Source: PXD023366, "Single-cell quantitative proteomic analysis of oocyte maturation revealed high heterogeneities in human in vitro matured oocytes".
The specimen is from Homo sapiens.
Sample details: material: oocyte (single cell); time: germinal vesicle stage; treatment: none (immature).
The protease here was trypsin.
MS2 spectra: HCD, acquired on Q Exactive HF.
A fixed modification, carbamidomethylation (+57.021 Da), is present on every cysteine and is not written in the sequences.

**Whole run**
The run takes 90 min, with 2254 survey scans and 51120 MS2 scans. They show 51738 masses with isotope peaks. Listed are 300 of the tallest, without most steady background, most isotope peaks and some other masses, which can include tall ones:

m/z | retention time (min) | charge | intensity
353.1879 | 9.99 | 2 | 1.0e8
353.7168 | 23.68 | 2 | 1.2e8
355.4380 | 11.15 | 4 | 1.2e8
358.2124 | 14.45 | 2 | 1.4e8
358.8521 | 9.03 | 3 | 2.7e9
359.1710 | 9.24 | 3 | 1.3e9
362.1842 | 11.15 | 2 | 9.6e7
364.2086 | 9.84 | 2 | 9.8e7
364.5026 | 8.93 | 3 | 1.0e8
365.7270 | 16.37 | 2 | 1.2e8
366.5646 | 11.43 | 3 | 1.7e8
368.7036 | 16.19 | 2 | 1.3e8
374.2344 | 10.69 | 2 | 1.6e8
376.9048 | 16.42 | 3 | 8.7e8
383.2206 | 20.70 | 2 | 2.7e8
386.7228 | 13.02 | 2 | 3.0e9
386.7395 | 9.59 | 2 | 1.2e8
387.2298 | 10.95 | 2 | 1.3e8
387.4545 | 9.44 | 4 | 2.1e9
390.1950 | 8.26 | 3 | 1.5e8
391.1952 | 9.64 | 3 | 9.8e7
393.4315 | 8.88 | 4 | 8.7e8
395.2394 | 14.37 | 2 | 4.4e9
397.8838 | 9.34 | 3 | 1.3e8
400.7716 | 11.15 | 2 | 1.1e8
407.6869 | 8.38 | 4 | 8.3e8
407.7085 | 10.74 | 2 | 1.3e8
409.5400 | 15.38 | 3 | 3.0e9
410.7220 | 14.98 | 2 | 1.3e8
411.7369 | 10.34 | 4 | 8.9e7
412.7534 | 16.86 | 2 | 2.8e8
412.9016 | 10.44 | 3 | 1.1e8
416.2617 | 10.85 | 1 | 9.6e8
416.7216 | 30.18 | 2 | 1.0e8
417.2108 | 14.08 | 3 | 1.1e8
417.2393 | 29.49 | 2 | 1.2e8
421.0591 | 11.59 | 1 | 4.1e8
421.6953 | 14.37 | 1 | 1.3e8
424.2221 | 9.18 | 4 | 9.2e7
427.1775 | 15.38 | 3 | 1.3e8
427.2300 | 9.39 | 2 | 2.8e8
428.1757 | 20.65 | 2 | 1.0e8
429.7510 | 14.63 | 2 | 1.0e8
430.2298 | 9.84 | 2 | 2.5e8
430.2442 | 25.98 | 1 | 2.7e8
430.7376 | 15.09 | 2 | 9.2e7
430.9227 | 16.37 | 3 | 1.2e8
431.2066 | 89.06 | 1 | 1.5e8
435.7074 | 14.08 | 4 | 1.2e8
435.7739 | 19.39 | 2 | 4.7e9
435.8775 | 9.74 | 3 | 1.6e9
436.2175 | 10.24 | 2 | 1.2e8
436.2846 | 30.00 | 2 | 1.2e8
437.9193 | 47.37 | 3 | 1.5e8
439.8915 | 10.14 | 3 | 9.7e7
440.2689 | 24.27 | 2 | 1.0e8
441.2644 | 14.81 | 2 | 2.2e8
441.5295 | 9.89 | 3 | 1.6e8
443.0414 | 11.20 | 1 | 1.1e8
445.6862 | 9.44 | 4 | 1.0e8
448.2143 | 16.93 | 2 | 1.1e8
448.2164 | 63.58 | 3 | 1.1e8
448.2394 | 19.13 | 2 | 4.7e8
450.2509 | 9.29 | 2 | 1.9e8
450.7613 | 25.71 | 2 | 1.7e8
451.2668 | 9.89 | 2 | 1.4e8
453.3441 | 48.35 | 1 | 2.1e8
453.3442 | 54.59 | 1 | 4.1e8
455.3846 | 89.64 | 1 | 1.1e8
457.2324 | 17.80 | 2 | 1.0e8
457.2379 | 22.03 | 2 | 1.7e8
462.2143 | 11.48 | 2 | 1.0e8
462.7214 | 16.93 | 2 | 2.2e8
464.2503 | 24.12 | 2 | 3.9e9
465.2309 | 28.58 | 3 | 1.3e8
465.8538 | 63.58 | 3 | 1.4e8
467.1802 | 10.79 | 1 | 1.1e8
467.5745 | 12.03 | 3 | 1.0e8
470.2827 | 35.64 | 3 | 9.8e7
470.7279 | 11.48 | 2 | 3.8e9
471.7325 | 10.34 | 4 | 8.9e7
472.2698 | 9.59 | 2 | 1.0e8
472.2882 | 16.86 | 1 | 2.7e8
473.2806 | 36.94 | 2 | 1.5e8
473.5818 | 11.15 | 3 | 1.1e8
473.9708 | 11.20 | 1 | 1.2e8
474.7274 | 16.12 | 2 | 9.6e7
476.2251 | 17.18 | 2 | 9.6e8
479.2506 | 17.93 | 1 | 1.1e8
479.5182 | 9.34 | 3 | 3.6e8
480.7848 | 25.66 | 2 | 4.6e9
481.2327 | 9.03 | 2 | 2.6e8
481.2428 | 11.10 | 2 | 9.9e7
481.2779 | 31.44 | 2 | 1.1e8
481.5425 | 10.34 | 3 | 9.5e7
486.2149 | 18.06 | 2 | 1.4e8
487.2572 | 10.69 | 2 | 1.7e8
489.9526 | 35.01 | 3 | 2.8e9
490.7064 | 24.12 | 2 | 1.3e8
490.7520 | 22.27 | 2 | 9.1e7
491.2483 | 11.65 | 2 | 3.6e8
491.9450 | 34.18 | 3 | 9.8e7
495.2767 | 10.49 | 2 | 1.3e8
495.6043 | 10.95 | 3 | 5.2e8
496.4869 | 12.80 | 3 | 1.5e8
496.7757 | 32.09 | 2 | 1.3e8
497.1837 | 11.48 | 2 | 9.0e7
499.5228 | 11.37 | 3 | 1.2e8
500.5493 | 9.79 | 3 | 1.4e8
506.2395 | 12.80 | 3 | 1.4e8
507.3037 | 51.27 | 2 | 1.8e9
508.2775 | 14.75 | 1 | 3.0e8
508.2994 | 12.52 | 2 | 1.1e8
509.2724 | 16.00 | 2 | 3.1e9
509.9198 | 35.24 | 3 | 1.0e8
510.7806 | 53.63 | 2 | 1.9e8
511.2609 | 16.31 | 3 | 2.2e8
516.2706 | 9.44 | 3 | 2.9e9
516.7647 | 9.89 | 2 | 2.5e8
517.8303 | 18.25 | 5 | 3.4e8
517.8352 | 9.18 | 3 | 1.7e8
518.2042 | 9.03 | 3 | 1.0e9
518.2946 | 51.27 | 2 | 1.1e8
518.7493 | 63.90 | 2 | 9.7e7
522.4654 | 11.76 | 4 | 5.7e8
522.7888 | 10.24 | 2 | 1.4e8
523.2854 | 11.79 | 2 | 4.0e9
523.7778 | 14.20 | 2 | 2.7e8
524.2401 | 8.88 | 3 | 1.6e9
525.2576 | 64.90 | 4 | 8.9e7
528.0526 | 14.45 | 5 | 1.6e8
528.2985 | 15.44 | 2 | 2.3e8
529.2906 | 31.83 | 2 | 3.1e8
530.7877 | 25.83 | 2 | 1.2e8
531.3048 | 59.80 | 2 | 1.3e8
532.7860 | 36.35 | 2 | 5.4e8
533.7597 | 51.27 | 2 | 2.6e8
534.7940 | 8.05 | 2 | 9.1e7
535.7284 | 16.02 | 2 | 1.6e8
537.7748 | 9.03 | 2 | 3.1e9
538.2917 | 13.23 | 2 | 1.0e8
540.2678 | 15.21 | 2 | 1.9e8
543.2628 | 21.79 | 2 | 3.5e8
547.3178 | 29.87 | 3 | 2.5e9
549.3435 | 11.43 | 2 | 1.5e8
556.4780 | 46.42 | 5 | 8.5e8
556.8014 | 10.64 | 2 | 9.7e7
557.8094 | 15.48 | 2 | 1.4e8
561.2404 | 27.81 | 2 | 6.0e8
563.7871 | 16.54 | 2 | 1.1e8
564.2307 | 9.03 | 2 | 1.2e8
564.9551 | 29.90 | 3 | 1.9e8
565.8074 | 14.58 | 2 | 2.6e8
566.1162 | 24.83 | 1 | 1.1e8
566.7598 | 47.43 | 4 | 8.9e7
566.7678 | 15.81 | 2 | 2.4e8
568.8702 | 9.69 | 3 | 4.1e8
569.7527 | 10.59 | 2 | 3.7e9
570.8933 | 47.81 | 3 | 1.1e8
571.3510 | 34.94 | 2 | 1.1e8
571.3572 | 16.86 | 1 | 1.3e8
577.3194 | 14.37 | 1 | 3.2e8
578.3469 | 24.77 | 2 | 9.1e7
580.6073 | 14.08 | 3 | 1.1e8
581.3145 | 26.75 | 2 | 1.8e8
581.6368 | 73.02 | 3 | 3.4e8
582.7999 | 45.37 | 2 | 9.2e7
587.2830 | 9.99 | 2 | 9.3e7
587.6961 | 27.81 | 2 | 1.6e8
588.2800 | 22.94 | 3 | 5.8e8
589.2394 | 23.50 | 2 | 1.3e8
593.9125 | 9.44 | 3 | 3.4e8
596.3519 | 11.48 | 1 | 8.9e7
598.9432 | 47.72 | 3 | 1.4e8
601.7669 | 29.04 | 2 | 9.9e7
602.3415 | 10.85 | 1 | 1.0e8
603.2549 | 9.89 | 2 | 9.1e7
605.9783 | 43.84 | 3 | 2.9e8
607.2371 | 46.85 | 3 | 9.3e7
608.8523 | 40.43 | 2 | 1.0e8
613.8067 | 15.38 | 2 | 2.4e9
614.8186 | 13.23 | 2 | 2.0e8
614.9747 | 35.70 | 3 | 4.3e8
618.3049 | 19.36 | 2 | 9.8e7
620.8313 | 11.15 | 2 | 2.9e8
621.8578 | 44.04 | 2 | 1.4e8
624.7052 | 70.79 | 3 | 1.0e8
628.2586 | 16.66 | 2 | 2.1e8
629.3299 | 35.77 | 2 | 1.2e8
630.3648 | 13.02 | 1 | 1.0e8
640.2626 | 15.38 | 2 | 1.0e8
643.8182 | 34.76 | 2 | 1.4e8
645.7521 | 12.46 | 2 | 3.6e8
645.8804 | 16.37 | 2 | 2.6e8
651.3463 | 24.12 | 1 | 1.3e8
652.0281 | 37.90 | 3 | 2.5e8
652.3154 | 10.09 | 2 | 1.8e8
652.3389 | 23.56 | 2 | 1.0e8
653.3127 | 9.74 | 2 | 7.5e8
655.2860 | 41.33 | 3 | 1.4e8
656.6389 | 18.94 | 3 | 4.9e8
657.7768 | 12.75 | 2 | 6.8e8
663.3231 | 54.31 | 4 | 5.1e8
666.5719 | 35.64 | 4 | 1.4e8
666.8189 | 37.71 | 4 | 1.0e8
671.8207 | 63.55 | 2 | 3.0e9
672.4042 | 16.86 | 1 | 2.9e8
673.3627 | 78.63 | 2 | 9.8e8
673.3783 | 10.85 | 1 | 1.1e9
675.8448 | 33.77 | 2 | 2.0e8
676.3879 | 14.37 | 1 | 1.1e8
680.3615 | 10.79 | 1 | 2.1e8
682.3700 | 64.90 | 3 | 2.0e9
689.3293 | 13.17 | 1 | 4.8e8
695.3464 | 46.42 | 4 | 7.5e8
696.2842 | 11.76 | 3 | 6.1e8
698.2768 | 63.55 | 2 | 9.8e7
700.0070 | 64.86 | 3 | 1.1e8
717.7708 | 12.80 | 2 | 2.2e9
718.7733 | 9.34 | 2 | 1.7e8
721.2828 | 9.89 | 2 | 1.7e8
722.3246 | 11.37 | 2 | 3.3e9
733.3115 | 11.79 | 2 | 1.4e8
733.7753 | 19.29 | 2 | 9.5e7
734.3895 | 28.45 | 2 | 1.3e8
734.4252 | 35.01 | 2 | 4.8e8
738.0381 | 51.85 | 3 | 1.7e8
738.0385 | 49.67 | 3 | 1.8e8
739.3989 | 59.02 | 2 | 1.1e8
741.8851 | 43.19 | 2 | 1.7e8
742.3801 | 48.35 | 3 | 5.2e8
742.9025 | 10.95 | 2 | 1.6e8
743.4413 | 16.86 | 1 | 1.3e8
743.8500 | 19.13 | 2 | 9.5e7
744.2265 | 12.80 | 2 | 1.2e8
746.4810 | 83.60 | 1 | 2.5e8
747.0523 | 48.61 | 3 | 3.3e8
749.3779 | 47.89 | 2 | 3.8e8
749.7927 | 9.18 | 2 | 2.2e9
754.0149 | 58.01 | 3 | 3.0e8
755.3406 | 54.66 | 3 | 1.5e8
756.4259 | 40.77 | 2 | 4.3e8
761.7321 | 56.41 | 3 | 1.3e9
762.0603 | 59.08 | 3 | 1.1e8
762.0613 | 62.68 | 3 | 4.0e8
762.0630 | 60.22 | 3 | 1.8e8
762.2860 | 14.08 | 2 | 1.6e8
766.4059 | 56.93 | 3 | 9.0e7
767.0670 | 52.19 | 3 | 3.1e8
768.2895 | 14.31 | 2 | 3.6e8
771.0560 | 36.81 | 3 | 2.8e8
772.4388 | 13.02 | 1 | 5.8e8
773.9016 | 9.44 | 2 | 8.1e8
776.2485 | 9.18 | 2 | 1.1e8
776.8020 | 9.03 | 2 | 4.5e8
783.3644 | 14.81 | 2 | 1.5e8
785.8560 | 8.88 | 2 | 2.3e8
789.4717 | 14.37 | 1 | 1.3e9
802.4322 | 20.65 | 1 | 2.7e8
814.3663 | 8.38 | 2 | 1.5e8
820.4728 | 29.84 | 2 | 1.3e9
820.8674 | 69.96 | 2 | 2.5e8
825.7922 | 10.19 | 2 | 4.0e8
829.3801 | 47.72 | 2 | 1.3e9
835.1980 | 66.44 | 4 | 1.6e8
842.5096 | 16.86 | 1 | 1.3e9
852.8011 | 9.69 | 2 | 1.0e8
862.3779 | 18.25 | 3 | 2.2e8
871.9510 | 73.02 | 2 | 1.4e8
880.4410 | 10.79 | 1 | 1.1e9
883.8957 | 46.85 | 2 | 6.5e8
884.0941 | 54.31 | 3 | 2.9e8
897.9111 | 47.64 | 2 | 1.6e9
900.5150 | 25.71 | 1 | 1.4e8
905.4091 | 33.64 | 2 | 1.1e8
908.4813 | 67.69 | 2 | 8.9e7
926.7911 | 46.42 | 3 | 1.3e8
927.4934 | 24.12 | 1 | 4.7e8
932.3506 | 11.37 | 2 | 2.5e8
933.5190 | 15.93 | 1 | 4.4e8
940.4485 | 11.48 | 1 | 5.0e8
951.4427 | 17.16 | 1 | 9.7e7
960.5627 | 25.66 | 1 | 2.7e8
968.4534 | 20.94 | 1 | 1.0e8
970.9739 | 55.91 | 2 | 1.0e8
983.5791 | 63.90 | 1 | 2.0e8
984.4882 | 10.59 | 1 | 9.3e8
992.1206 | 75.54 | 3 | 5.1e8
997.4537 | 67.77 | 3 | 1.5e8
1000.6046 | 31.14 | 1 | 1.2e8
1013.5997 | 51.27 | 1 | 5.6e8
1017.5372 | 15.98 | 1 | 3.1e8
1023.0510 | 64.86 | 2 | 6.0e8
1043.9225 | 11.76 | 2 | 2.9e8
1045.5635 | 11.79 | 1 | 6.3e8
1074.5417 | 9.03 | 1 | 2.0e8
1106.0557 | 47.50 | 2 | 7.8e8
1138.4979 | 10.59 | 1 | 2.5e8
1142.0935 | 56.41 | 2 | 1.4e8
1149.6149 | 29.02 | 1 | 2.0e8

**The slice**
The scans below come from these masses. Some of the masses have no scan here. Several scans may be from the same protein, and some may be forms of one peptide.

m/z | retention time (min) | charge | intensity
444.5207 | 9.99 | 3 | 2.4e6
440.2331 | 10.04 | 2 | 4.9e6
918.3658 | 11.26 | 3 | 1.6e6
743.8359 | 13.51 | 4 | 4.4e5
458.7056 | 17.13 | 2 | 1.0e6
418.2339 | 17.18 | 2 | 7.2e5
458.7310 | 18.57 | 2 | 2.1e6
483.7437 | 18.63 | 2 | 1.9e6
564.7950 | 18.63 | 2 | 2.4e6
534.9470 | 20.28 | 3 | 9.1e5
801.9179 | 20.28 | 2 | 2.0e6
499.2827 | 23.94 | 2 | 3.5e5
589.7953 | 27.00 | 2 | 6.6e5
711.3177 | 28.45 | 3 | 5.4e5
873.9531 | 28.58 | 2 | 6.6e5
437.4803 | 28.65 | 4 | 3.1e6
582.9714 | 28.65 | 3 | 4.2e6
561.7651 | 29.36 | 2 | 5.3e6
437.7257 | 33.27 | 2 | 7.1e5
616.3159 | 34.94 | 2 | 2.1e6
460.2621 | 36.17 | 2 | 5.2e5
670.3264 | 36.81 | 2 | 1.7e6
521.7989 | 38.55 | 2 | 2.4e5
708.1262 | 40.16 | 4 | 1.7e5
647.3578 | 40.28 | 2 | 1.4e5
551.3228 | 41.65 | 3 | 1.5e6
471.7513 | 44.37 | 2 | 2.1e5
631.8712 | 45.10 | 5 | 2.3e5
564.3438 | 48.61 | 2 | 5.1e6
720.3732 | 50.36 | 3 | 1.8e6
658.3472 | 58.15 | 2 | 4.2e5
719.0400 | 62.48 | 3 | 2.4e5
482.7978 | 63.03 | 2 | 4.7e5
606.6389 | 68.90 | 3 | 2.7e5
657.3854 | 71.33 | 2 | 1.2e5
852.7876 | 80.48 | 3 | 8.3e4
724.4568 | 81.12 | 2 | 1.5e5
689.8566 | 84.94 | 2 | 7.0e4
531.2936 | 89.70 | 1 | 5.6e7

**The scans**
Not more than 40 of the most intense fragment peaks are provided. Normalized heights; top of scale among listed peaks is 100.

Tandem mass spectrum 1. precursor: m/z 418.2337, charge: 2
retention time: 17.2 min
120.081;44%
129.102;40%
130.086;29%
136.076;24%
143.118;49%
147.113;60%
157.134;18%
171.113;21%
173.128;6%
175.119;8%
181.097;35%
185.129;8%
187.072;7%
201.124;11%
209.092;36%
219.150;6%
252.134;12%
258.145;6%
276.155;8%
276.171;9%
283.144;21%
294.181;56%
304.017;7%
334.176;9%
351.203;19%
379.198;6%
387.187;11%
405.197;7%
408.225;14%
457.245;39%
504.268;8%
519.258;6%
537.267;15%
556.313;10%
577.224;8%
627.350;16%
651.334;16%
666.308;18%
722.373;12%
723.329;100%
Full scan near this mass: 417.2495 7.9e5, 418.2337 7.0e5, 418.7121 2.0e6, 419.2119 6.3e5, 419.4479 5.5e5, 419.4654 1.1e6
Potential peptides:
1. LAFVEEK	very high
Source protein: Sentrin-specific protease 8 (SENP8, Q96LD8)
Fragment matches:
120.08 Imm-F
129.10 y1-H2O
130.09 y1-NH3
147.11 y1
157.13 a2
185.13 b2
258.15 y2-H2O
276.16 y2
387.19 y3-H2O
405.20 y3
504.27 y4
651.33 y5
722.37 y6

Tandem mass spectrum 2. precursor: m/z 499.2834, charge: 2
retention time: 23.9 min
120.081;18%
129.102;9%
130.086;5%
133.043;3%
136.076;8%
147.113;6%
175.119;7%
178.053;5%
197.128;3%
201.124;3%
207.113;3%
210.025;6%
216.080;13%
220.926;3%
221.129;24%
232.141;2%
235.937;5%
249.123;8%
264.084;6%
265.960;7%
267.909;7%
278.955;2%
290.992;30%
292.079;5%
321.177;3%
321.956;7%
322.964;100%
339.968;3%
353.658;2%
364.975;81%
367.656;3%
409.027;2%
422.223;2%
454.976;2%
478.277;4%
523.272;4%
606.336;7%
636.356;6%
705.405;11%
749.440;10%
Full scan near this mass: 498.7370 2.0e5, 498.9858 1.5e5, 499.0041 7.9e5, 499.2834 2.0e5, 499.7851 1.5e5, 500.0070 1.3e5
Potential peptides:
1. TFLLTTSSK	very high
Source protein: Tax1-binding protein 1 (TAX1BP1, Q86VP1)
Fragment matches:
120.08 Imm-F
129.10 y1-H2O
130.09 y1-NH3
147.11 y1
221.13 a2
249.12 b2
321.18 y3
422.22 y4
523.27 y5
636.36 y6
749.44 y7

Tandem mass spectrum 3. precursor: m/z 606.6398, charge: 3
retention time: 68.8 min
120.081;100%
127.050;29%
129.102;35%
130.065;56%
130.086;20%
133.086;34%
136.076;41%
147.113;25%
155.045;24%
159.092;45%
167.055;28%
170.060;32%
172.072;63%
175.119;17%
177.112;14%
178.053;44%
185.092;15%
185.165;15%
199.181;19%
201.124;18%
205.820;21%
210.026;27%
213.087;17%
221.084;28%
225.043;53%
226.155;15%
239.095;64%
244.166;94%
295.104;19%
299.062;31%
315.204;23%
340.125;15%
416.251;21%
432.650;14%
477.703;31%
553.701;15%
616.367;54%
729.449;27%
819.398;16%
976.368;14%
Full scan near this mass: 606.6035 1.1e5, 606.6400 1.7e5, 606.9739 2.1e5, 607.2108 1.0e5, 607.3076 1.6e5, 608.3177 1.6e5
Potential peptides:
1. GNAGGIQPDLLISLTAPK and an iron(III) ion in place of three protons (+52.911 Da), position not fixed by the fragments	low
Source protein: NAD(P)H-hydrate epimerase (NAXE, Q8NCW5), if the peptide is right
Fragment matches:
129.10 y1-H2O
130.09 y1-NH3
147.11 y1
155.05 b2-NH3
172.07 b2
226.16 y2-H2O
244.17 y2
315.20 y3
340.13 b5-NH3
416.25 y4
616.37 y6
729.45 y7
976.37 b10

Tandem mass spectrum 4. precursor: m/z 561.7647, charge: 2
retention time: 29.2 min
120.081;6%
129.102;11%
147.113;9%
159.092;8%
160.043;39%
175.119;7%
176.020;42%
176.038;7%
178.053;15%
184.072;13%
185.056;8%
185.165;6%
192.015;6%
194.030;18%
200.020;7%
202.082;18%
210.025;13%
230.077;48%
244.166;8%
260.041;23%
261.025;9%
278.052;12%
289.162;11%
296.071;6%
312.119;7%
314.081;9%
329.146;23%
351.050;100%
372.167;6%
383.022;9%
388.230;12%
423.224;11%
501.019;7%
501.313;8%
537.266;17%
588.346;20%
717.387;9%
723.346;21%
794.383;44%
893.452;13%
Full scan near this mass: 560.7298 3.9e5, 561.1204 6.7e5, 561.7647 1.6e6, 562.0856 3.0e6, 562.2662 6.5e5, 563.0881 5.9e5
Potential peptides:
1. NDVAWNFEK	very high
Source protein: Glutathione peroxidase 1 (GPX1, P07203)
Fragment matches:
120.08 Imm-F
129.10 y1-H2O
147.11 y1
159.09 Imm-W
202.08 a2
230.08 b2
312.12 b3-NH3
329.15 b3
372.17 int(AWN)
423.22 y3
537.27 y4
723.35 y5
794.38 y6
893.45 y7

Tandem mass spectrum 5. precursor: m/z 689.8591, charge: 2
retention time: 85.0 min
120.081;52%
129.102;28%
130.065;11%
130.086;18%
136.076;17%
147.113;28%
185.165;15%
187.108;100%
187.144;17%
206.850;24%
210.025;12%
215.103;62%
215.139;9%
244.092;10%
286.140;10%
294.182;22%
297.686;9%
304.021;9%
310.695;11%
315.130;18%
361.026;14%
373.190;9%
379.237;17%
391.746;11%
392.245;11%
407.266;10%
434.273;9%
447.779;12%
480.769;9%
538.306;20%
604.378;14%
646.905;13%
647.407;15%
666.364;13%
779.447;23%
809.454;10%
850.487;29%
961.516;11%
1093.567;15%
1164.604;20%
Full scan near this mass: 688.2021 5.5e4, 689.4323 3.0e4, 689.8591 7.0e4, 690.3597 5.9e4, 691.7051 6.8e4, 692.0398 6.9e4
Potential peptides:
1. DVADQALQMLFK	very high
Source protein: Protein PAT1 homolog 2 (PATL2, C9JE40)
Fragment matches:
120.08 Imm-F
129.10 y1-H2O
130.09 y1-NH3
147.11 y1
187.11 a2
215.10 b2
244.09 int(DQ)
286.14 b3
294.18 y2
315.13 int(ADQ)
373.19 int(LQM)
407.27 y3
538.31 y4
666.36 y5
779.45 y6
850.49 y7
961.52 y8-NH3
1093.57 y9
1164.60 y10

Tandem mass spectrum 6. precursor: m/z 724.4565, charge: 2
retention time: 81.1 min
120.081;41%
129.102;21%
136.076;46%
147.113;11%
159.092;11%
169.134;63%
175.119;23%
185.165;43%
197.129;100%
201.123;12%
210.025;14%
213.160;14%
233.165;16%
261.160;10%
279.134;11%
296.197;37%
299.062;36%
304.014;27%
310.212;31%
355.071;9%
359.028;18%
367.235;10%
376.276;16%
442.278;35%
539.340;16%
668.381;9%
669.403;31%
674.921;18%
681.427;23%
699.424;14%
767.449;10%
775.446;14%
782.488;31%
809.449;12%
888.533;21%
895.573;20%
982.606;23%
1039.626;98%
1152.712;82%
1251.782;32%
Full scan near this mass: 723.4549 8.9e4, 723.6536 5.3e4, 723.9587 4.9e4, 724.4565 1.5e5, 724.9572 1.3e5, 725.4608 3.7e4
Potential peptides:
1. VPVLGSLLNLPGIR	very high
Source protein: Vesicle transport protein GOT1B (GOLT1B, Q9Y3E0)
Fragment matches:
169.13 a2
175.12 y1
185.17 int(VL-CO)
197.13 b2
201.12 int(SL)
213.16 int(VL)
296.20 b3
310.21 int(PVL)
367.24 int(PVLG)
442.28 y4
669.40 y6
674.92 y13++
782.49 y7
895.57 y8
982.61 y9
1039.63 y10
1152.71 y11
1251.78 y12

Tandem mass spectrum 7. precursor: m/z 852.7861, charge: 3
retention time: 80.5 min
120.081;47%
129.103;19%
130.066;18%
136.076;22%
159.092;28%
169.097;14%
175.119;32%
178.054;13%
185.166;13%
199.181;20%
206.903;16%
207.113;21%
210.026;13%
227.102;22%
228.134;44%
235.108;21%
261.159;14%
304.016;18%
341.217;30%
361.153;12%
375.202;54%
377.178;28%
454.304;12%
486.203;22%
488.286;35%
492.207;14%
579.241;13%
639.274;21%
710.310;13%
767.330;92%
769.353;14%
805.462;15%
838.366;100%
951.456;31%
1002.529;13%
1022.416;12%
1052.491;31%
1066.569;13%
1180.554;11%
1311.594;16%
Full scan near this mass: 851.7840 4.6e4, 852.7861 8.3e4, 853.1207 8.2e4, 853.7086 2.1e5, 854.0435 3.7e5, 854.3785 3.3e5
Potential peptides:
1. VQILPECVLPSTMSAVQLESLNK	low
2. PTEPPARSDINGAAVRPEQRPAAR	very low
Source protein: Protein cereblon (CRBN, Q96SW2), if the peptide is right
Fragment matches for the first candidate:
129.10 y1-H2O
228.13 b2
261.16 y2
341.22 b3
454.30 b4

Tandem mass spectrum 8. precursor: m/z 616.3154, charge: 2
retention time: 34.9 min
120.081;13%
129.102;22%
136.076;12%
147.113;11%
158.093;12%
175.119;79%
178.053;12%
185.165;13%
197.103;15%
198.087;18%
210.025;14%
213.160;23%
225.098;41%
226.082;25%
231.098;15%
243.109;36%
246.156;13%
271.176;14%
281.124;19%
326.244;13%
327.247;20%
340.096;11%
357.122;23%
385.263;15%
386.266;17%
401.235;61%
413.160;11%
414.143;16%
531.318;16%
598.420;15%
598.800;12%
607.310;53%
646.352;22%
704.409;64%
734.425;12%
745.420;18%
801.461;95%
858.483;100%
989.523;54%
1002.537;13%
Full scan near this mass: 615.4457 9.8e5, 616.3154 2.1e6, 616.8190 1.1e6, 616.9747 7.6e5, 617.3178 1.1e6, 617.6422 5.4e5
Potential peptides:
1. QNMGPPTFLAR	very high
Source protein: Protein ZAR1-like (ZAR1L, A6NP61)
Fragment matches:
120.08 Imm-F
158.09 y1-NH3
175.12 y1
225.10 b2-H2O
226.08 b2-NH3
243.11 b2
246.16 y2
357.12 b3-NH3
401.24 y7++
413.16 b4-H2O
414.14 b4-NH3
607.31 prec-H2O++
704.41 y6
801.46 y7
858.48 y8
989.52 y9

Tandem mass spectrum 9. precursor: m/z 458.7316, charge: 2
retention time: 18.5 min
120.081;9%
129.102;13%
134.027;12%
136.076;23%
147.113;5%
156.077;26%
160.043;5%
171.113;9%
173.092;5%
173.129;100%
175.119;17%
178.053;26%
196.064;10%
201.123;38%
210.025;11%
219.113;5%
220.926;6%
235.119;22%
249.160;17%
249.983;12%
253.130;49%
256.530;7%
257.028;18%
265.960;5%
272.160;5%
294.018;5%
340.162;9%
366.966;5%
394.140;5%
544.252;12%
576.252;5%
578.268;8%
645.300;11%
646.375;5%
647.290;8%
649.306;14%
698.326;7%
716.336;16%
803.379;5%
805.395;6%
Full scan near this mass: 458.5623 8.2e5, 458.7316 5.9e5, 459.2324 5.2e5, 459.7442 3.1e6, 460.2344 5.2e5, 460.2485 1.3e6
Potential peptides:
1. SLATGFSPH	very high
Source protein: WD repeat and FYVE domain-containing protein 1 (WDFY1, Q8IWB7)
Fragment matches:
120.08 Imm-F
156.08 y1
173.09 int(AT)
173.13 a2
201.12 b2
235.12 y2-H2O
253.13 y2
272.16 b3
340.16 y3
544.25 y5
645.30 y6
698.33 y7-H2O
716.34 y7

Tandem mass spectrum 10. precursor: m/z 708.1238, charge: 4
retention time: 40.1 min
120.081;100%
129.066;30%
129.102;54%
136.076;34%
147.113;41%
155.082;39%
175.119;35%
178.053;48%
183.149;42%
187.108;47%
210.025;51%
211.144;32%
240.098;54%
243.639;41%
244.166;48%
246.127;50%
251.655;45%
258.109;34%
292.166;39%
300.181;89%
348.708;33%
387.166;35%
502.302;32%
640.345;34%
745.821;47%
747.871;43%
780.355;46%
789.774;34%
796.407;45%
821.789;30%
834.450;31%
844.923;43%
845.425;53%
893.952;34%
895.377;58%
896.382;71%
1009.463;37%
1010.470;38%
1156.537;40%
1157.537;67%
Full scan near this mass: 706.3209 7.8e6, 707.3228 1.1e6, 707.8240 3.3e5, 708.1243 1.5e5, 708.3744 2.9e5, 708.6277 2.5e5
Potential peptides:
1. PIPPPPPPPPGPPPPPTFHQANTEQPK	high
Source protein: WAS/WASL-interacting protein family member 2 (WIPF2, Q8TF74)
Fragment matches:
120.08 Imm-F
129.10 y1-H2O
147.11 y1
183.15 a2
211.14 b2
244.17 y2
292.17 int(PPP)
502.30 b5
747.87 y13++
844.92 y15++
845.43 y15++ 13C

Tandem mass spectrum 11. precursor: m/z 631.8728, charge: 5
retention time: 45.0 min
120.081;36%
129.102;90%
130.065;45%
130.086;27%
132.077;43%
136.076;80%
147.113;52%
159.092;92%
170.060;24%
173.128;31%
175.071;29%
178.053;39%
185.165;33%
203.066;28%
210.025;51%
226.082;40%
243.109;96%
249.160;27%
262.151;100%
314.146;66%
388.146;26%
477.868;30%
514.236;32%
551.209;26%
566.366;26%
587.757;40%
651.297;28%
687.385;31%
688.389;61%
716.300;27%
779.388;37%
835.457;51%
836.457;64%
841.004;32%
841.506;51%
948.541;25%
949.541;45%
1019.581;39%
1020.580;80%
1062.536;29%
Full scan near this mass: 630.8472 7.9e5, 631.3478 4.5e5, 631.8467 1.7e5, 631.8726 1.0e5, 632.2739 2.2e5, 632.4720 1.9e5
Potential peptides:
1. DSGQYWPSIYHTMASPCSAMAYHHDSR	high
Source protein: WD repeat and FYVE domain-containing protein 1 (WDFY1, Q8IWB7)
Fragment matches:
136.08 Imm-Y
159.09 Imm-W
175.07 a2
203.07 b2
262.15 y2
388.15 b4
477.87 y12+++
514.24 y4
551.21 b5
587.76 y10++
651.30 y5
716.30 y12++

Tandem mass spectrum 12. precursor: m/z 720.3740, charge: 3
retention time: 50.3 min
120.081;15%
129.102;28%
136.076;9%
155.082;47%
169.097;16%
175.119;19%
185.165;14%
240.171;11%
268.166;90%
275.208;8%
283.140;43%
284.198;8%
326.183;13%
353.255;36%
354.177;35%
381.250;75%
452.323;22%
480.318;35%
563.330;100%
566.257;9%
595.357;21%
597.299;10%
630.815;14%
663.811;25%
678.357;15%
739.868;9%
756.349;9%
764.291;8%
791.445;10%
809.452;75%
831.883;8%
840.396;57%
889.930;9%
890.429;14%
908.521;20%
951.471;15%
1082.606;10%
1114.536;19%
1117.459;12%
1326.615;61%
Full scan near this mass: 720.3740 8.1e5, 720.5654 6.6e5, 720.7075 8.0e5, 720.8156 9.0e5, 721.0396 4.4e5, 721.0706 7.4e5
Potential peptides:
1. PGLLVPANAPDYCIDPYKR	very high
Source protein: Protein ZAR1-like (ZAR1L, A6NP61)
Fragment matches:
136.08 Imm-Y
155.08 b2
169.10 int(PA)
175.12 y1
240.17 a3
268.17 b3
283.14 int(PAN)
284.20 int(GLL)
353.26 a4
354.18 int(PANA)
381.25 b4
452.32 a5
480.32 b5
563.33 y4
566.26 int(PANAPD)
663.81 y10++
678.36 y5
756.35 y12++
764.29 int(PDYCID)
791.45 y6
831.88 y14-NH3++
840.40 y14++
889.93 y15++
890.43 y15++ 13C
951.47 y7
1114.54 y8
1326.62 y10

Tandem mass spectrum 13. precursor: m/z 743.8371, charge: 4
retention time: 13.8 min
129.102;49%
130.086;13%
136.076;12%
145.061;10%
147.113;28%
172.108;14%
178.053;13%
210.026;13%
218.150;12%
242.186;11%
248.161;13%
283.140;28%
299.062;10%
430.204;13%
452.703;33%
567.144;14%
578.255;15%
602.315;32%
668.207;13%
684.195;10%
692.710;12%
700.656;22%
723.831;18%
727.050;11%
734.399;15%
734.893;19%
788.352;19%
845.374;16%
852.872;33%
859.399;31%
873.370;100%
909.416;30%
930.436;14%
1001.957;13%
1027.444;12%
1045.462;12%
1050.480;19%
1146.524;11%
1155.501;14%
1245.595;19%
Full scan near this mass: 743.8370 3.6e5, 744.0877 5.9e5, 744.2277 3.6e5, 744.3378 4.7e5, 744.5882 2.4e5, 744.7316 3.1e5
Potential peptides:
1. SGADRQEEPGQLEESGEKDAPCPQETK	very high
Source protein: Protein ZAR1-like (ZAR1L, A6NP61)
Fragment matches:
129.10 y1-H2O
130.09 y1-NH3
145.06 b2
147.11 y1
248.16 y2
283.14 int(PGQ)
430.20 y7++
578.26 b11++
602.32 y5
700.66 y19+++
723.83 y13++
788.35 y14++
845.37 a8
852.87 y15++
859.40 y7
873.37 b8
909.42 y16++
930.44 y8
1001.96 y18++
1027.44 b10
1045.46 y9
1050.48 y19++
1155.50 b11

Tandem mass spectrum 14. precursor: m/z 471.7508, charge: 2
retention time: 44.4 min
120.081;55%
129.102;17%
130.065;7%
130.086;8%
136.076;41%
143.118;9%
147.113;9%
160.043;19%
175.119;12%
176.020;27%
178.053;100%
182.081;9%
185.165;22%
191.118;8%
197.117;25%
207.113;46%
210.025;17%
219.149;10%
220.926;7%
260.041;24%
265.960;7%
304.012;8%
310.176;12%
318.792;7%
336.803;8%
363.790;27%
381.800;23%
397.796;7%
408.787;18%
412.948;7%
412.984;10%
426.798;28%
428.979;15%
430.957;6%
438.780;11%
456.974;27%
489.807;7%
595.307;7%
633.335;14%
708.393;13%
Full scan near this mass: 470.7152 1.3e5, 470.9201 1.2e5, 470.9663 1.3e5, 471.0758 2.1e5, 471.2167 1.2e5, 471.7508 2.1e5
Potential peptides:
1. SFLDGIYK	very high
Source protein: Myotubularin-related protein 12 (MTMR12, Q9C0I1)
Fragment matches:
120.08 Imm-F
129.10 y1-H2O
130.09 y1-NH3
136.08 Imm-Y
147.11 y1
207.11 a2
310.18 y2
595.31 y5
708.39 y6

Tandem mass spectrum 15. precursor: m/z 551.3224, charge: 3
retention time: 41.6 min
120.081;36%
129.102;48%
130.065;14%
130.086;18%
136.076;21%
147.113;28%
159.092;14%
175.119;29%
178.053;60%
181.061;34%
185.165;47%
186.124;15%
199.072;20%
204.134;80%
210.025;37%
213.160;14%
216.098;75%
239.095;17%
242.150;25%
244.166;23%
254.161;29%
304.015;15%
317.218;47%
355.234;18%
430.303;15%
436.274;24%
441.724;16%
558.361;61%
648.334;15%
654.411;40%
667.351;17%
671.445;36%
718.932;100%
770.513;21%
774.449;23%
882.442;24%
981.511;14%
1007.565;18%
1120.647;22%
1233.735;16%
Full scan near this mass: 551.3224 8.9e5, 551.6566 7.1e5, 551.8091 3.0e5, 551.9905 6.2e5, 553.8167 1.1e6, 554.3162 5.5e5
Potential peptides:
1. SQEGRPVQVIGALIGK	very high
Source protein: COP9 signalosome complex subunit 6 (COPS6, Q7L5N1)
Fragment matches:
129.10 y1-H2O
130.09 y1-NH3
147.11 y1
185.17 int(VI-CO)
186.12 y2-H2O
199.07 b2-NH3
204.13 y2
213.16 int(VI)
216.10 b2
242.15 int(IGA)
254.16 int(RP)
317.22 y3
355.23 int(IGAL)
430.30 y4
441.72 b8++
558.36 y6
654.41 y13++
671.45 y7
718.93 y14++
770.51 y8
774.45 y15-NH3++
882.44 b8
981.51 b9

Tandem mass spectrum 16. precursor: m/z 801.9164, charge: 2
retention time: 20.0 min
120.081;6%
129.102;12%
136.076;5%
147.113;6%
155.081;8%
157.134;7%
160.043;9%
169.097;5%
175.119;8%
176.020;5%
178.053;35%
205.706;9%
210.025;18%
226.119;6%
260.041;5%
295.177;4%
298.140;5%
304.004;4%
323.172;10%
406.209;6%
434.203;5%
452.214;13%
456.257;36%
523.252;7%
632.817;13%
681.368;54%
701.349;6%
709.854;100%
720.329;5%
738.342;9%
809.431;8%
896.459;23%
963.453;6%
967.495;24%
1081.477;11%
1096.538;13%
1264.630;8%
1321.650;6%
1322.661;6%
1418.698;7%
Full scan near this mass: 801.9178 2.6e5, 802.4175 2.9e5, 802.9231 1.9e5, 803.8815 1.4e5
Potential peptides:
1. ALPGPAEASQPQPPSR	very high
Source protein: Protein ZAR1-like (ZAR1L, A6NP61)
Fragment matches:
155.08 int(PG)
157.13 a2
169.10 int(PA)
175.12 y1
226.12 int(QP)
298.14 int(PAE)
323.17 int(PQP)
452.21 int(PGPAE)
456.26 y4
523.25 int(PGPAEA)
632.82 y12++
681.37 y6
709.85 y14++
809.43 y7
896.46 y8
967.50 y9
1096.54 y10
1264.63 y12
1321.65 y13
1322.66 y13 13C
1418.70 y14

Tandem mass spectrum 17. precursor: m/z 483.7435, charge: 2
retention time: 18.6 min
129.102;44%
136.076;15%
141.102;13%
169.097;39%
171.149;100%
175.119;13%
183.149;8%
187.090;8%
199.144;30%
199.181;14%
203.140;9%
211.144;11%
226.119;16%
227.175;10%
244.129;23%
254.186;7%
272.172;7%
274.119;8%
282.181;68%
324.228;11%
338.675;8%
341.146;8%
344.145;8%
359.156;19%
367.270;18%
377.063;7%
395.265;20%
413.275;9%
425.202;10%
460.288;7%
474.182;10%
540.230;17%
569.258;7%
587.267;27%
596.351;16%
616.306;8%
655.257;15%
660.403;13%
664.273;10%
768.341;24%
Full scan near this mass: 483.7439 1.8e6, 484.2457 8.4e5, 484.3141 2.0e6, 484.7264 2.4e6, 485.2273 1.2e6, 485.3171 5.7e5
Potential peptides:
1. VVLDDKDY	very high
Source protein: 10 kDa heat shock protein, mitochondrial (HSPE1, P61604)
Fragment matches:
136.08 Imm-Y
171.15 a2
199.14 b2
344.15 int(LDD)
359.16 int(DDK)
425.20 y3
474.18 int(DDKD)
540.23 y4
655.26 y5
768.34 y6

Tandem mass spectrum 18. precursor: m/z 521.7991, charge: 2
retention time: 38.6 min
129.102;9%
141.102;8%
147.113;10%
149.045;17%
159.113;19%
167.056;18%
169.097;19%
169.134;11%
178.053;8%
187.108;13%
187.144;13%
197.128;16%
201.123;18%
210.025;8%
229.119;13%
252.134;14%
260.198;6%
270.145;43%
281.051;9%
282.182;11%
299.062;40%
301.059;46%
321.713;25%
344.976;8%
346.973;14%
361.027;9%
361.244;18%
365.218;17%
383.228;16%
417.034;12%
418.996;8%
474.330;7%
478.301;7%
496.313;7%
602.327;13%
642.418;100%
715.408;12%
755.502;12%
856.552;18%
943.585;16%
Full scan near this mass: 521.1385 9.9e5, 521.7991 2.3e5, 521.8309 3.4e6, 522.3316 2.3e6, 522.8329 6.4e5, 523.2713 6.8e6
Potential peptides:
1. DIVLLEQGR	high
Source protein: Pyruvate dehydrogenase phosphatase regulatory subunit, mitochondrial (PDPR, Q8NCN5)
Fragment matches:
201.12 a2
229.12 b2
602.33 y5
715.41 y6
Likely interfering peptide: VSTLPAITLK [z=2] - y1 147.11, b2 187.11, y2 260.20, y3 361.24, y4 474.33, y6 642.42, y7 755.50, y8 856.55, y9 943.59

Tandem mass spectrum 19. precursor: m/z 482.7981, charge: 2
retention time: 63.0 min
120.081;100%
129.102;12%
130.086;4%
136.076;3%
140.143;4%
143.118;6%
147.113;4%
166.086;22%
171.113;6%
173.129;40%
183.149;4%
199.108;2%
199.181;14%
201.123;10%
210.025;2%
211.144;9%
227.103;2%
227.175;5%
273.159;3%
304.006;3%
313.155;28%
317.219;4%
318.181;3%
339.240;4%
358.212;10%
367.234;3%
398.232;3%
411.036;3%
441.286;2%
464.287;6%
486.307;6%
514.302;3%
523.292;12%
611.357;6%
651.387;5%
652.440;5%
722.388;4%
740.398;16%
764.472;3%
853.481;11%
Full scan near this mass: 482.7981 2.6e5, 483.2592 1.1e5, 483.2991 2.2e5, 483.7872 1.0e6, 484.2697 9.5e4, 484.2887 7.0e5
Potential peptides:
1. SLIKPLFF	very high
Source protein: Presenilin-associated rhomboid-like protein, mitochondrial (PARL, Q9H300)
Fragment matches:
120.08 Imm-F
166.09 y1
173.13 a2
183.15 int(PL-CO)
199.18 int(LI-CO)
201.12 b2
211.14 int(PL)
227.18 int(LI)
313.16 y2
339.24 int(IKP)
358.21 int(PLF)
486.31 int(KPLF)
523.29 y4
651.39 y5
652.44 b6
764.47 y6

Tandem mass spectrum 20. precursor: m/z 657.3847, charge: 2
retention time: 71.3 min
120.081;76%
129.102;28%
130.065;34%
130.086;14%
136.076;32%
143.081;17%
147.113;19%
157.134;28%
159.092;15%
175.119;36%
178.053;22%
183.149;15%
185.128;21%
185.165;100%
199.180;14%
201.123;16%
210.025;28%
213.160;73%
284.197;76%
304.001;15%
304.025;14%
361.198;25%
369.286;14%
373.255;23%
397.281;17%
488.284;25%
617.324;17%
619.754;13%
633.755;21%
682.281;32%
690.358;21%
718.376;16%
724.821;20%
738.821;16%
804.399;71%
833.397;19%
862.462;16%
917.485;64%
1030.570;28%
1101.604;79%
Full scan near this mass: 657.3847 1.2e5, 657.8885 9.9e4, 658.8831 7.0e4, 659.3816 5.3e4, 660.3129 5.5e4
Potential peptides:
1. LVALLNTLDRW	very high
Source protein: Serine/threonine-protein phosphatase 2A activator (PTPA, Q15257)
Fragment matches:
157.13 int(AL-CO)
159.09 Imm-W
185.13 int(AL)
185.17 a2
213.16 b2
284.20 b3
361.20 y2
369.29 a4
397.28 b4
690.36 y5
804.40 y6
917.49 y7
1030.57 y8
1101.60 y9

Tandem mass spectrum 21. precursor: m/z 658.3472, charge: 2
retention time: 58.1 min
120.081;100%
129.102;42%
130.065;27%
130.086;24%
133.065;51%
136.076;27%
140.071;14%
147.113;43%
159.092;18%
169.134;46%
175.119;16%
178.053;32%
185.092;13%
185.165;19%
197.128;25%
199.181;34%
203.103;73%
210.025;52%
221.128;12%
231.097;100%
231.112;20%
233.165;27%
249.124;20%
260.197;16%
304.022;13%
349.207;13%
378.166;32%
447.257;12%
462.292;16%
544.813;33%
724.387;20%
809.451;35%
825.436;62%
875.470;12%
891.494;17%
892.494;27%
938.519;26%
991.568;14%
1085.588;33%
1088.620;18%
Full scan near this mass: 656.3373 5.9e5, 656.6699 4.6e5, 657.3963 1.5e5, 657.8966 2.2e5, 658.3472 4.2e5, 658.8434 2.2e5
Potential peptides:
1. TEFITFDLTTK	very high
Source protein: F-box/WD repeat-containing protein 12 (FBXW12, Q6X9E4)
Fragment matches:
120.08 Imm-F
129.10 y1-H2O
130.09 y1-NH3
147.11 y1
203.10 a2
221.13 int(TF-CO)
231.10 b2
231.11 int(TF-H2O)
249.12 int(TF)
349.21 y3
378.17 b3
462.29 y4
724.39 y6
825.44 y7
938.52 y8
1085.59 y9

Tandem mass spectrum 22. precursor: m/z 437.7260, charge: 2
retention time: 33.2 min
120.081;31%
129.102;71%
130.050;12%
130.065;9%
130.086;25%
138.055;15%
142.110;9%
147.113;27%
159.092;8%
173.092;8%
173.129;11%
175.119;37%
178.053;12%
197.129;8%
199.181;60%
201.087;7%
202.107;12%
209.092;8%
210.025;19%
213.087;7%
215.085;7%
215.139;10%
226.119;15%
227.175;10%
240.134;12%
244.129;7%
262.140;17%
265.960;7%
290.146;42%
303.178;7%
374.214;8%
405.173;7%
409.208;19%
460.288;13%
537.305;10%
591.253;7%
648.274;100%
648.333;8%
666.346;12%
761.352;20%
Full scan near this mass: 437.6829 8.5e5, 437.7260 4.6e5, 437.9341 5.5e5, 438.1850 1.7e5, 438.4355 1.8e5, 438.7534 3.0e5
Potential peptides:
1. LLGWDDR	very high
Source protein: Protein THEM6 (THEM6, Q8WUY1)
Fragment matches:
159.09 Imm-W
175.12 y1
199.18 a2
227.18 b2
290.15 y2
405.17 y3
591.25 y4
648.27 y5
761.35 y6

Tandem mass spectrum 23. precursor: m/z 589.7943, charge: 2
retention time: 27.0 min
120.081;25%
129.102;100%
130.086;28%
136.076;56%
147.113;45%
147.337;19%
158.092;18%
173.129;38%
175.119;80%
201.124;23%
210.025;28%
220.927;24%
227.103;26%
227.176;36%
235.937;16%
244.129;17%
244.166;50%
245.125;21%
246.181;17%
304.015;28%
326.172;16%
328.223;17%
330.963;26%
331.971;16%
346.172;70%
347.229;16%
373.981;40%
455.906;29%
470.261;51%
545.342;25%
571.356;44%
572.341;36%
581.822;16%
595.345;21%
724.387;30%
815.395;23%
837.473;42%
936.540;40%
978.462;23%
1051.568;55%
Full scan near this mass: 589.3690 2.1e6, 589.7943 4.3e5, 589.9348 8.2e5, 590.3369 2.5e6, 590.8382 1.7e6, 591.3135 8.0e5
Potential peptides:
1. VTYDMVPEPK	very high
Source protein: Cytochrome c oxidase subunit 5A, mitochondrial (COX5A, P20674)
Fragment matches:
129.10 y1-H2O
130.09 y1-NH3
136.08 Imm-Y
147.11 y1
173.13 a2
201.12 b2
244.17 y2
326.17 int(VPE)
470.26 y4
815.40 y7
978.46 y8

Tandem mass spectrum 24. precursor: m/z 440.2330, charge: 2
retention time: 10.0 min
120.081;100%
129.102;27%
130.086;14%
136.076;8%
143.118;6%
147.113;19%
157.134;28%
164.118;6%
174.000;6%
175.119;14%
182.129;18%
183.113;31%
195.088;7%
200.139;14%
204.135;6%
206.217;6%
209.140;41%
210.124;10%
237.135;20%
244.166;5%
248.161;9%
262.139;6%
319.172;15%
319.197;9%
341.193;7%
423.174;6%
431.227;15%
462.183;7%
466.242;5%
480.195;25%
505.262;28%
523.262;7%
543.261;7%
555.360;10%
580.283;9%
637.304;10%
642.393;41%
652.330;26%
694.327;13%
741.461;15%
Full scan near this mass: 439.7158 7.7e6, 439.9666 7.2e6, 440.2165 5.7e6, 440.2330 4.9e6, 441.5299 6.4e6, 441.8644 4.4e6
Potential peptides:
1. QVFGEATK	very high
Source protein: Cathepsin D (CTSD, P07339)
Fragment matches:
120.08 Imm-F
129.10 y1-H2O
130.09 y1-NH3
147.11 y1
200.14 a2
210.12 b2-H2O
248.16 y2
319.20 y3
431.23 prec-H2O++
505.26 y5
543.26 b5-H2O
652.33 y6
Likely interfering peptide: HGGGGGGFGGGGFGSR [z=3] - y1 175.12, b2 195.09, y3 319.17, b6 423.17, y4 466.24, b7 480.20, y5 523.26, y6 580.28, y7 637.30, y8 694.33

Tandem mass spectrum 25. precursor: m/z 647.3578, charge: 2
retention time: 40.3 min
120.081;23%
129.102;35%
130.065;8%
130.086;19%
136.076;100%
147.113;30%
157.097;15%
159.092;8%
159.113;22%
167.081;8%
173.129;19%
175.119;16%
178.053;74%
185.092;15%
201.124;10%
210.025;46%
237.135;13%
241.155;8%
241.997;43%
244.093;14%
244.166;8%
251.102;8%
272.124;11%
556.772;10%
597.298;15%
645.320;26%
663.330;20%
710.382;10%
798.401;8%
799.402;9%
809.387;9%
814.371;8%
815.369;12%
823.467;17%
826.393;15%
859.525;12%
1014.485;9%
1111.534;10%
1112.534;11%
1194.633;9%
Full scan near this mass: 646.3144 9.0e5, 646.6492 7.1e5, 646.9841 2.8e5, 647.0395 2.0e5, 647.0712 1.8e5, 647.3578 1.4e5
Potential peptides:
1. VGDYSGQITLLK	high
Source protein: WD repeat and FYVE domain-containing protein 1 (WDFY1, Q8IWB7)
Fragment matches:
129.10 a2
130.09 y1-NH3
136.08 Imm-Y
147.11 y1
157.10 b2
272.12 b3
859.53 y8
1194.63 y11

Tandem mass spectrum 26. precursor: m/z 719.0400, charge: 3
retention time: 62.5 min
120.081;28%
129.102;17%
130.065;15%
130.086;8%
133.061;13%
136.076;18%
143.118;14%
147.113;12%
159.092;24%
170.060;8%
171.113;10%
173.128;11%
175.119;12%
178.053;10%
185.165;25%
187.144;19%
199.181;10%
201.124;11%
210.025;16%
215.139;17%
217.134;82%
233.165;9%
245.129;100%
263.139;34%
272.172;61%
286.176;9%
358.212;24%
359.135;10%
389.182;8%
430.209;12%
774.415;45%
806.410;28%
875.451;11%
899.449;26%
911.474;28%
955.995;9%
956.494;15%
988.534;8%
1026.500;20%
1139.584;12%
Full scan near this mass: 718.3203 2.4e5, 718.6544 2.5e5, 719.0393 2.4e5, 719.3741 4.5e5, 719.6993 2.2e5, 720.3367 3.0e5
Potential peptides:
1. PFIWGSSQLIDHPYLEPR	very high
Source protein: Serine/threonine-protein phosphatase 2A activator (PTPA, Q15257)
Fragment matches:
120.08 Imm-F
136.08 Imm-Y
159.09 Imm-W
175.12 y1
217.13 a2
245.13 b2
272.17 y2
358.21 b3
774.42 y6
806.41 y14++
899.45 y15++
911.47 y7
956.00 y16++
956.49 y16++ 13C
1026.50 y8
1139.58 y9

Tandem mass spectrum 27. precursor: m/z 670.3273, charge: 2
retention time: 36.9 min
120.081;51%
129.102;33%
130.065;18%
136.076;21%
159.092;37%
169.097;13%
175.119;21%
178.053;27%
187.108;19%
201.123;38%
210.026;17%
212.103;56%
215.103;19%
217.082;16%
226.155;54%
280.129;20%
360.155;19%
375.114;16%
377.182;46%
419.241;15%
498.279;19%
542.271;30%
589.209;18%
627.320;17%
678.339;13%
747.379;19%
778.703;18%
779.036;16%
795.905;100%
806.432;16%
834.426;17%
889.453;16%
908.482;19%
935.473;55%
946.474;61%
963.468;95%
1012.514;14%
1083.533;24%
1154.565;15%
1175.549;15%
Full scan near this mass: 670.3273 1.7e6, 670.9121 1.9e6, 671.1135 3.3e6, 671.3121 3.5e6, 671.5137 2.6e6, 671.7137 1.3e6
Potential peptides:
1. YVRPGGGFEPNF	high
Source protein: Glutathione peroxidase 1 (GPX1, P07203)
Fragment matches:
120.08 Imm-F
136.08 Imm-Y
212.10 int(PGG)
280.13 y2
360.16 y3-NH3
377.18 y3
419.24 b3
498.28 b4-H2O
806.43 a8
834.43 b8
935.47 a9
963.47 b9

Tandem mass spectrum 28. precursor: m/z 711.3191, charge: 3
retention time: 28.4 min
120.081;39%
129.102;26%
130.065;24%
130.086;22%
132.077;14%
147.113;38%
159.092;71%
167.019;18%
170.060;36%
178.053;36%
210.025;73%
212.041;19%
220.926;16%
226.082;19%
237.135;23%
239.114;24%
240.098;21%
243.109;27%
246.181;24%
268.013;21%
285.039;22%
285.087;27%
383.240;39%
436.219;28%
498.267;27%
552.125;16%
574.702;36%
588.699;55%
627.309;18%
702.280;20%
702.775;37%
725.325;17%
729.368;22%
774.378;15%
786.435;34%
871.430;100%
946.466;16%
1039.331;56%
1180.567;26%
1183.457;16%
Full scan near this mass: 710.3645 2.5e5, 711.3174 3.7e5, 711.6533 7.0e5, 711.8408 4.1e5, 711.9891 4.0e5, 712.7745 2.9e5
Potential peptides:
1. WDCSNFTNQHLGTHTWK	low
Source protein: F-box/WD repeat-containing protein 12 (FBXW12, Q6X9E4), if the peptide is right
Fragment matches:
120.08 Imm-F
129.10 y1-H2O
130.09 y1-NH3
147.11 y1
159.09 Imm-W
702.28 b11++
729.37 y6

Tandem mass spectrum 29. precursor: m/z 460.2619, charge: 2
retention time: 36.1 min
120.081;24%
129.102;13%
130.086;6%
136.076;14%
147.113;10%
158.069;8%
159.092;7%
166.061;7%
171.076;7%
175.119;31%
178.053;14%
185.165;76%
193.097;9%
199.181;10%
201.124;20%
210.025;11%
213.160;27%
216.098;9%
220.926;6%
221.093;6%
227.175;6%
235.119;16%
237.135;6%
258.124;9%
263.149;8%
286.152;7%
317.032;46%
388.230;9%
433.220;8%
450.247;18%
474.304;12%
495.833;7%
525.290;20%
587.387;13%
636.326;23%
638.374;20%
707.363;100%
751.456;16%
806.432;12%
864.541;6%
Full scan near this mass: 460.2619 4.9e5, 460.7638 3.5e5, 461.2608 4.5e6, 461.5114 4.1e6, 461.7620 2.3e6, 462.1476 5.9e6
Potential peptides:
1. LVAWFQR	very high
Source protein: Serine/threonine-protein kinase 31 (STK31, Q9BXU1)
Fragment matches:
120.08 Imm-F
159.09 Imm-W
175.12 y1
185.17 a2
213.16 b2
258.12 int(AW)
286.15 y2-NH3
433.22 y3-NH3
450.25 y3
636.33 y4
707.36 y5
806.43 y6
Likely interfering peptide: IPHVQGMSQILIHVNR [z=4] - y3 388.23, y4 525.29, y5 638.37, y6 751.46, y7 864.54

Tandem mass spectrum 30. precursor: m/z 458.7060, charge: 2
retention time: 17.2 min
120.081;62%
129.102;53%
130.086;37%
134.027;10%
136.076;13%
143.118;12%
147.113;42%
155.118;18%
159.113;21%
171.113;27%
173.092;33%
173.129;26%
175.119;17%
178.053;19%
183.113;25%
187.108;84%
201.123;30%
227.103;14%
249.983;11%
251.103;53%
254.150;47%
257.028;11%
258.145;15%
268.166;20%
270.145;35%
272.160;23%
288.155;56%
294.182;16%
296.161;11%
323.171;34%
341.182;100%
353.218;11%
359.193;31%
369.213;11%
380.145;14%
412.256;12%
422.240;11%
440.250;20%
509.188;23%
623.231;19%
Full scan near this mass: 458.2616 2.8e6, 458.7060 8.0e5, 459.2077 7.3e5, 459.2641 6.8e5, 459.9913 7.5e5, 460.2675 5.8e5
Potential peptides:
1. ESYDQFK	high
Source protein: Poly(A)-specific ribonuclease PNLDC1 (PNLDC1, Q8NA58)
Fragment matches:
120.08 Imm-F
129.10 y1-H2O
130.09 y1-NH3
136.08 Imm-Y
147.11 y1
294.18 y2
380.15 b3
422.24 y3
623.23 b5

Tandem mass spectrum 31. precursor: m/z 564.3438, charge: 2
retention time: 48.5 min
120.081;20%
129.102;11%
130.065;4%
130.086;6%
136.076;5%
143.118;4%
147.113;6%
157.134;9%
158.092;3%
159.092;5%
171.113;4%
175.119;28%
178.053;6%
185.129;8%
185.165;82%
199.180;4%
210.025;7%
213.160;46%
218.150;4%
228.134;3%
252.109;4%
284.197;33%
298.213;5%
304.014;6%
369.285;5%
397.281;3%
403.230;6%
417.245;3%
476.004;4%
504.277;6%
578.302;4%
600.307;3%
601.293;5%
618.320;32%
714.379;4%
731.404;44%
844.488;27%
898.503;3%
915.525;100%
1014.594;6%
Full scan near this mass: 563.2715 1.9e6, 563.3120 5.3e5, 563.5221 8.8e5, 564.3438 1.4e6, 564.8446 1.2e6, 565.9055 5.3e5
Relative to scan 20, this peptide measures about 186.08 Da lighter. Shared peaks include scan 20's b2, b3 and b4. Shifted by that mass: scan 20's y2 to 175.12 (y1 here), y5 to 504.28 (y4 here), y6 to 618.32 (y5 here), y7 to 731.40 (y6 here), y8 to 844.49 (y7 here).
Potential peptides:
1. LVALLNTLDR	very high
Source protein: Serine/threonine-protein phosphatase 2A activator (PTPA, Q15257)
Fragment matches:
143.12 int(VA-CO)
157.13 int(AL-CO)
158.09 y1-NH3
171.11 int(VA)
175.12 y1
185.13 int(AL)
185.17 a2
213.16 b2
228.13 int(LN)
284.20 b3
298.21 int(ALL)
369.29 a4
397.28 b4
403.23 y3
504.28 y4
600.31 y5-H2O
601.29 y5-NH3
618.32 y5
714.38 y6-NH3
731.40 y6
844.49 y7
898.50 y8-NH3
915.53 y8
1014.59 y9

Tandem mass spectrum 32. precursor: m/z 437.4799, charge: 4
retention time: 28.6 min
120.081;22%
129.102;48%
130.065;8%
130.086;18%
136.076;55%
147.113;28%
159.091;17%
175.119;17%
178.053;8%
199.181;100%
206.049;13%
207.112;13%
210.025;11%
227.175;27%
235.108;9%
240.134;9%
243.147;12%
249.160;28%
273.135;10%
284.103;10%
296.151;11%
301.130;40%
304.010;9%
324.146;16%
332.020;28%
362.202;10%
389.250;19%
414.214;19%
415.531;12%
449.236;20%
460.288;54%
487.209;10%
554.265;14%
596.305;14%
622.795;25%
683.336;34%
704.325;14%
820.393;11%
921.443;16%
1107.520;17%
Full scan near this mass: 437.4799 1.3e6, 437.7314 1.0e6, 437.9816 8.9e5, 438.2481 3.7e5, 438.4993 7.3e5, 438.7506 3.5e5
Potential peptides:
1. LILYHWTHSFSSQK	very high
Source protein: Ganglioside-induced differentiation-associated protein 1 (GDAP1, Q8TB36)
Fragment matches:
120.08 Imm-F
129.10 y1-H2O
130.09 y1-NH3
136.08 Imm-Y
147.11 y1
159.09 Imm-W
199.18 a2
207.11 int(SF-CO)
227.18 b2
235.11 int(SF)
273.14 int(YH-CO)
296.15 int(HW-CO)
301.13 int(YH)
324.15 int(HW)
362.20 y3
414.21 int(LYH)
415.53 y10+++
449.24 y4
487.21 int(YHW)
554.27 y9++
596.31 y5
622.80 y10++
683.34 y6
704.33 y11++
820.39 y7
921.44 y8
1107.52 y9

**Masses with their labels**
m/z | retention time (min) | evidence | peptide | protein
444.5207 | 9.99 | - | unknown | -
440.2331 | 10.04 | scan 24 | QVFGEATK | CTSD
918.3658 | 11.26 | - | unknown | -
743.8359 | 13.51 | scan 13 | SGADRQEEPGQLEESGEKDAPCPQETK | ZAR1L
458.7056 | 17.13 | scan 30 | ESYDQFK | PNLDC1
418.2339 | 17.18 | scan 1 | LAFVEEK | SENP8
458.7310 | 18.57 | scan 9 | SLATGFSPH | WDFY1
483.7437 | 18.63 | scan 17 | VVLDDKDY | HSPE1
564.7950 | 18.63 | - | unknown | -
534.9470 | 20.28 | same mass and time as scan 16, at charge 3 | ALPGPAEASQPQPPSR | ZAR1L
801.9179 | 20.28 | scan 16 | ALPGPAEASQPQPPSR | ZAR1L
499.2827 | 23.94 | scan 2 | TFLLTTSSK | TAX1BP1
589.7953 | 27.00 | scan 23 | VTYDMVPEPK | COX5A
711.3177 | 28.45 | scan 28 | WDCSNFTNQHLGTHTWK (uncertain) | FBXW12, if the peptide is right
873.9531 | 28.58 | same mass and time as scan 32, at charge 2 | LILYHWTHSFSSQK | GDAP1
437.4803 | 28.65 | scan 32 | LILYHWTHSFSSQK | GDAP1
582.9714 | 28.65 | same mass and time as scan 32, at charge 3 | LILYHWTHSFSSQK | GDAP1
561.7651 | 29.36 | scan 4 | NDVAWNFEK | GPX1
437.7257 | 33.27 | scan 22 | LLGWDDR | THEM6
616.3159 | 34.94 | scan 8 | QNMGPPTFLAR | ZAR1L
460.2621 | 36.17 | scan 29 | LVAWFQR | STK31
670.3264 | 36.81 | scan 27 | YVRPGGGFEPNF | GPX1
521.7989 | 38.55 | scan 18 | DIVLLEQGR | PDPR
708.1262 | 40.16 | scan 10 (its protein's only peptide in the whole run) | PIPPPPPPPPGPPPPPTFHQANTEQPK | WIPF2 (rests on one peptide)
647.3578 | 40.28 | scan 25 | VGDYSGQITLLK | WDFY1
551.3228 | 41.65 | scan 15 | SQEGRPVQVIGALIGK | COPS6
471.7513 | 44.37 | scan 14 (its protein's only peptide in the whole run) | SFLDGIYK | MTMR12 (rests on one peptide)
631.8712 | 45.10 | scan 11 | DSGQYWPSIYHTMASPCSAMAYHHDSR | WDFY1
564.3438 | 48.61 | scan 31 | LVALLNTLDR | PTPA
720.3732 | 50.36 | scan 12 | PGLLVPANAPDYCIDPYKR | ZAR1L
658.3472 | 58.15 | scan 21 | TEFITFDLTTK | FBXW12
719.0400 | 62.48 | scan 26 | PFIWGSSQLIDHPYLEPR | PTPA
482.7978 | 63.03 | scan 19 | SLIKPLFF | PARL
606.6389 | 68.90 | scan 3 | GNAGGIQPDLLISLTAPK, carrying an iron(III) ion in place of three protons (+52.911 Da) at an undetermined site (only a guess) | NAXE, if the peptide is right
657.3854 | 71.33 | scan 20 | LVALLNTLDRW | PTPA
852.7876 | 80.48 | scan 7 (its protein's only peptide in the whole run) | VQILPECVLPSTMSAVQLESLNK (uncertain) | CRBN, if the peptide is right (rests on one peptide)
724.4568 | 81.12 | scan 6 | VPVLGSLLNLPGIR | GOLT1B
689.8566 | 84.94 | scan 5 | DVADQALQMLFK | PATL2
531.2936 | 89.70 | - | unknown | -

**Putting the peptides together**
- Scans 4 and 27: 2 peptides of Glutathione peroxidase 1 (GPX1, P07203). These scans cover residues 98-109 and 158-166 of its 203 residues.
- Scans 8, 12, 13 and 16: 4 peptides of Protein ZAR1-like (ZAR1L, A6NP61). These scans cover residues 36-65, 156-171 and 173-199 of its 321 residues.
- Scans 9, 11 and 25: 3 peptides of WD repeat and FYVE domain-containing protein 1 (WDFY1, Q8IWB7). These scans cover residues 55-81, 172-183 and 402-410 of its 410 residues.
- Scans 20, 26 and 31: 3 peptides of Serine/threonine-protein phosphatase 2A activator (PTPA, Q15257). These scans cover residues 112-122 and 254-271 of its 358 residues.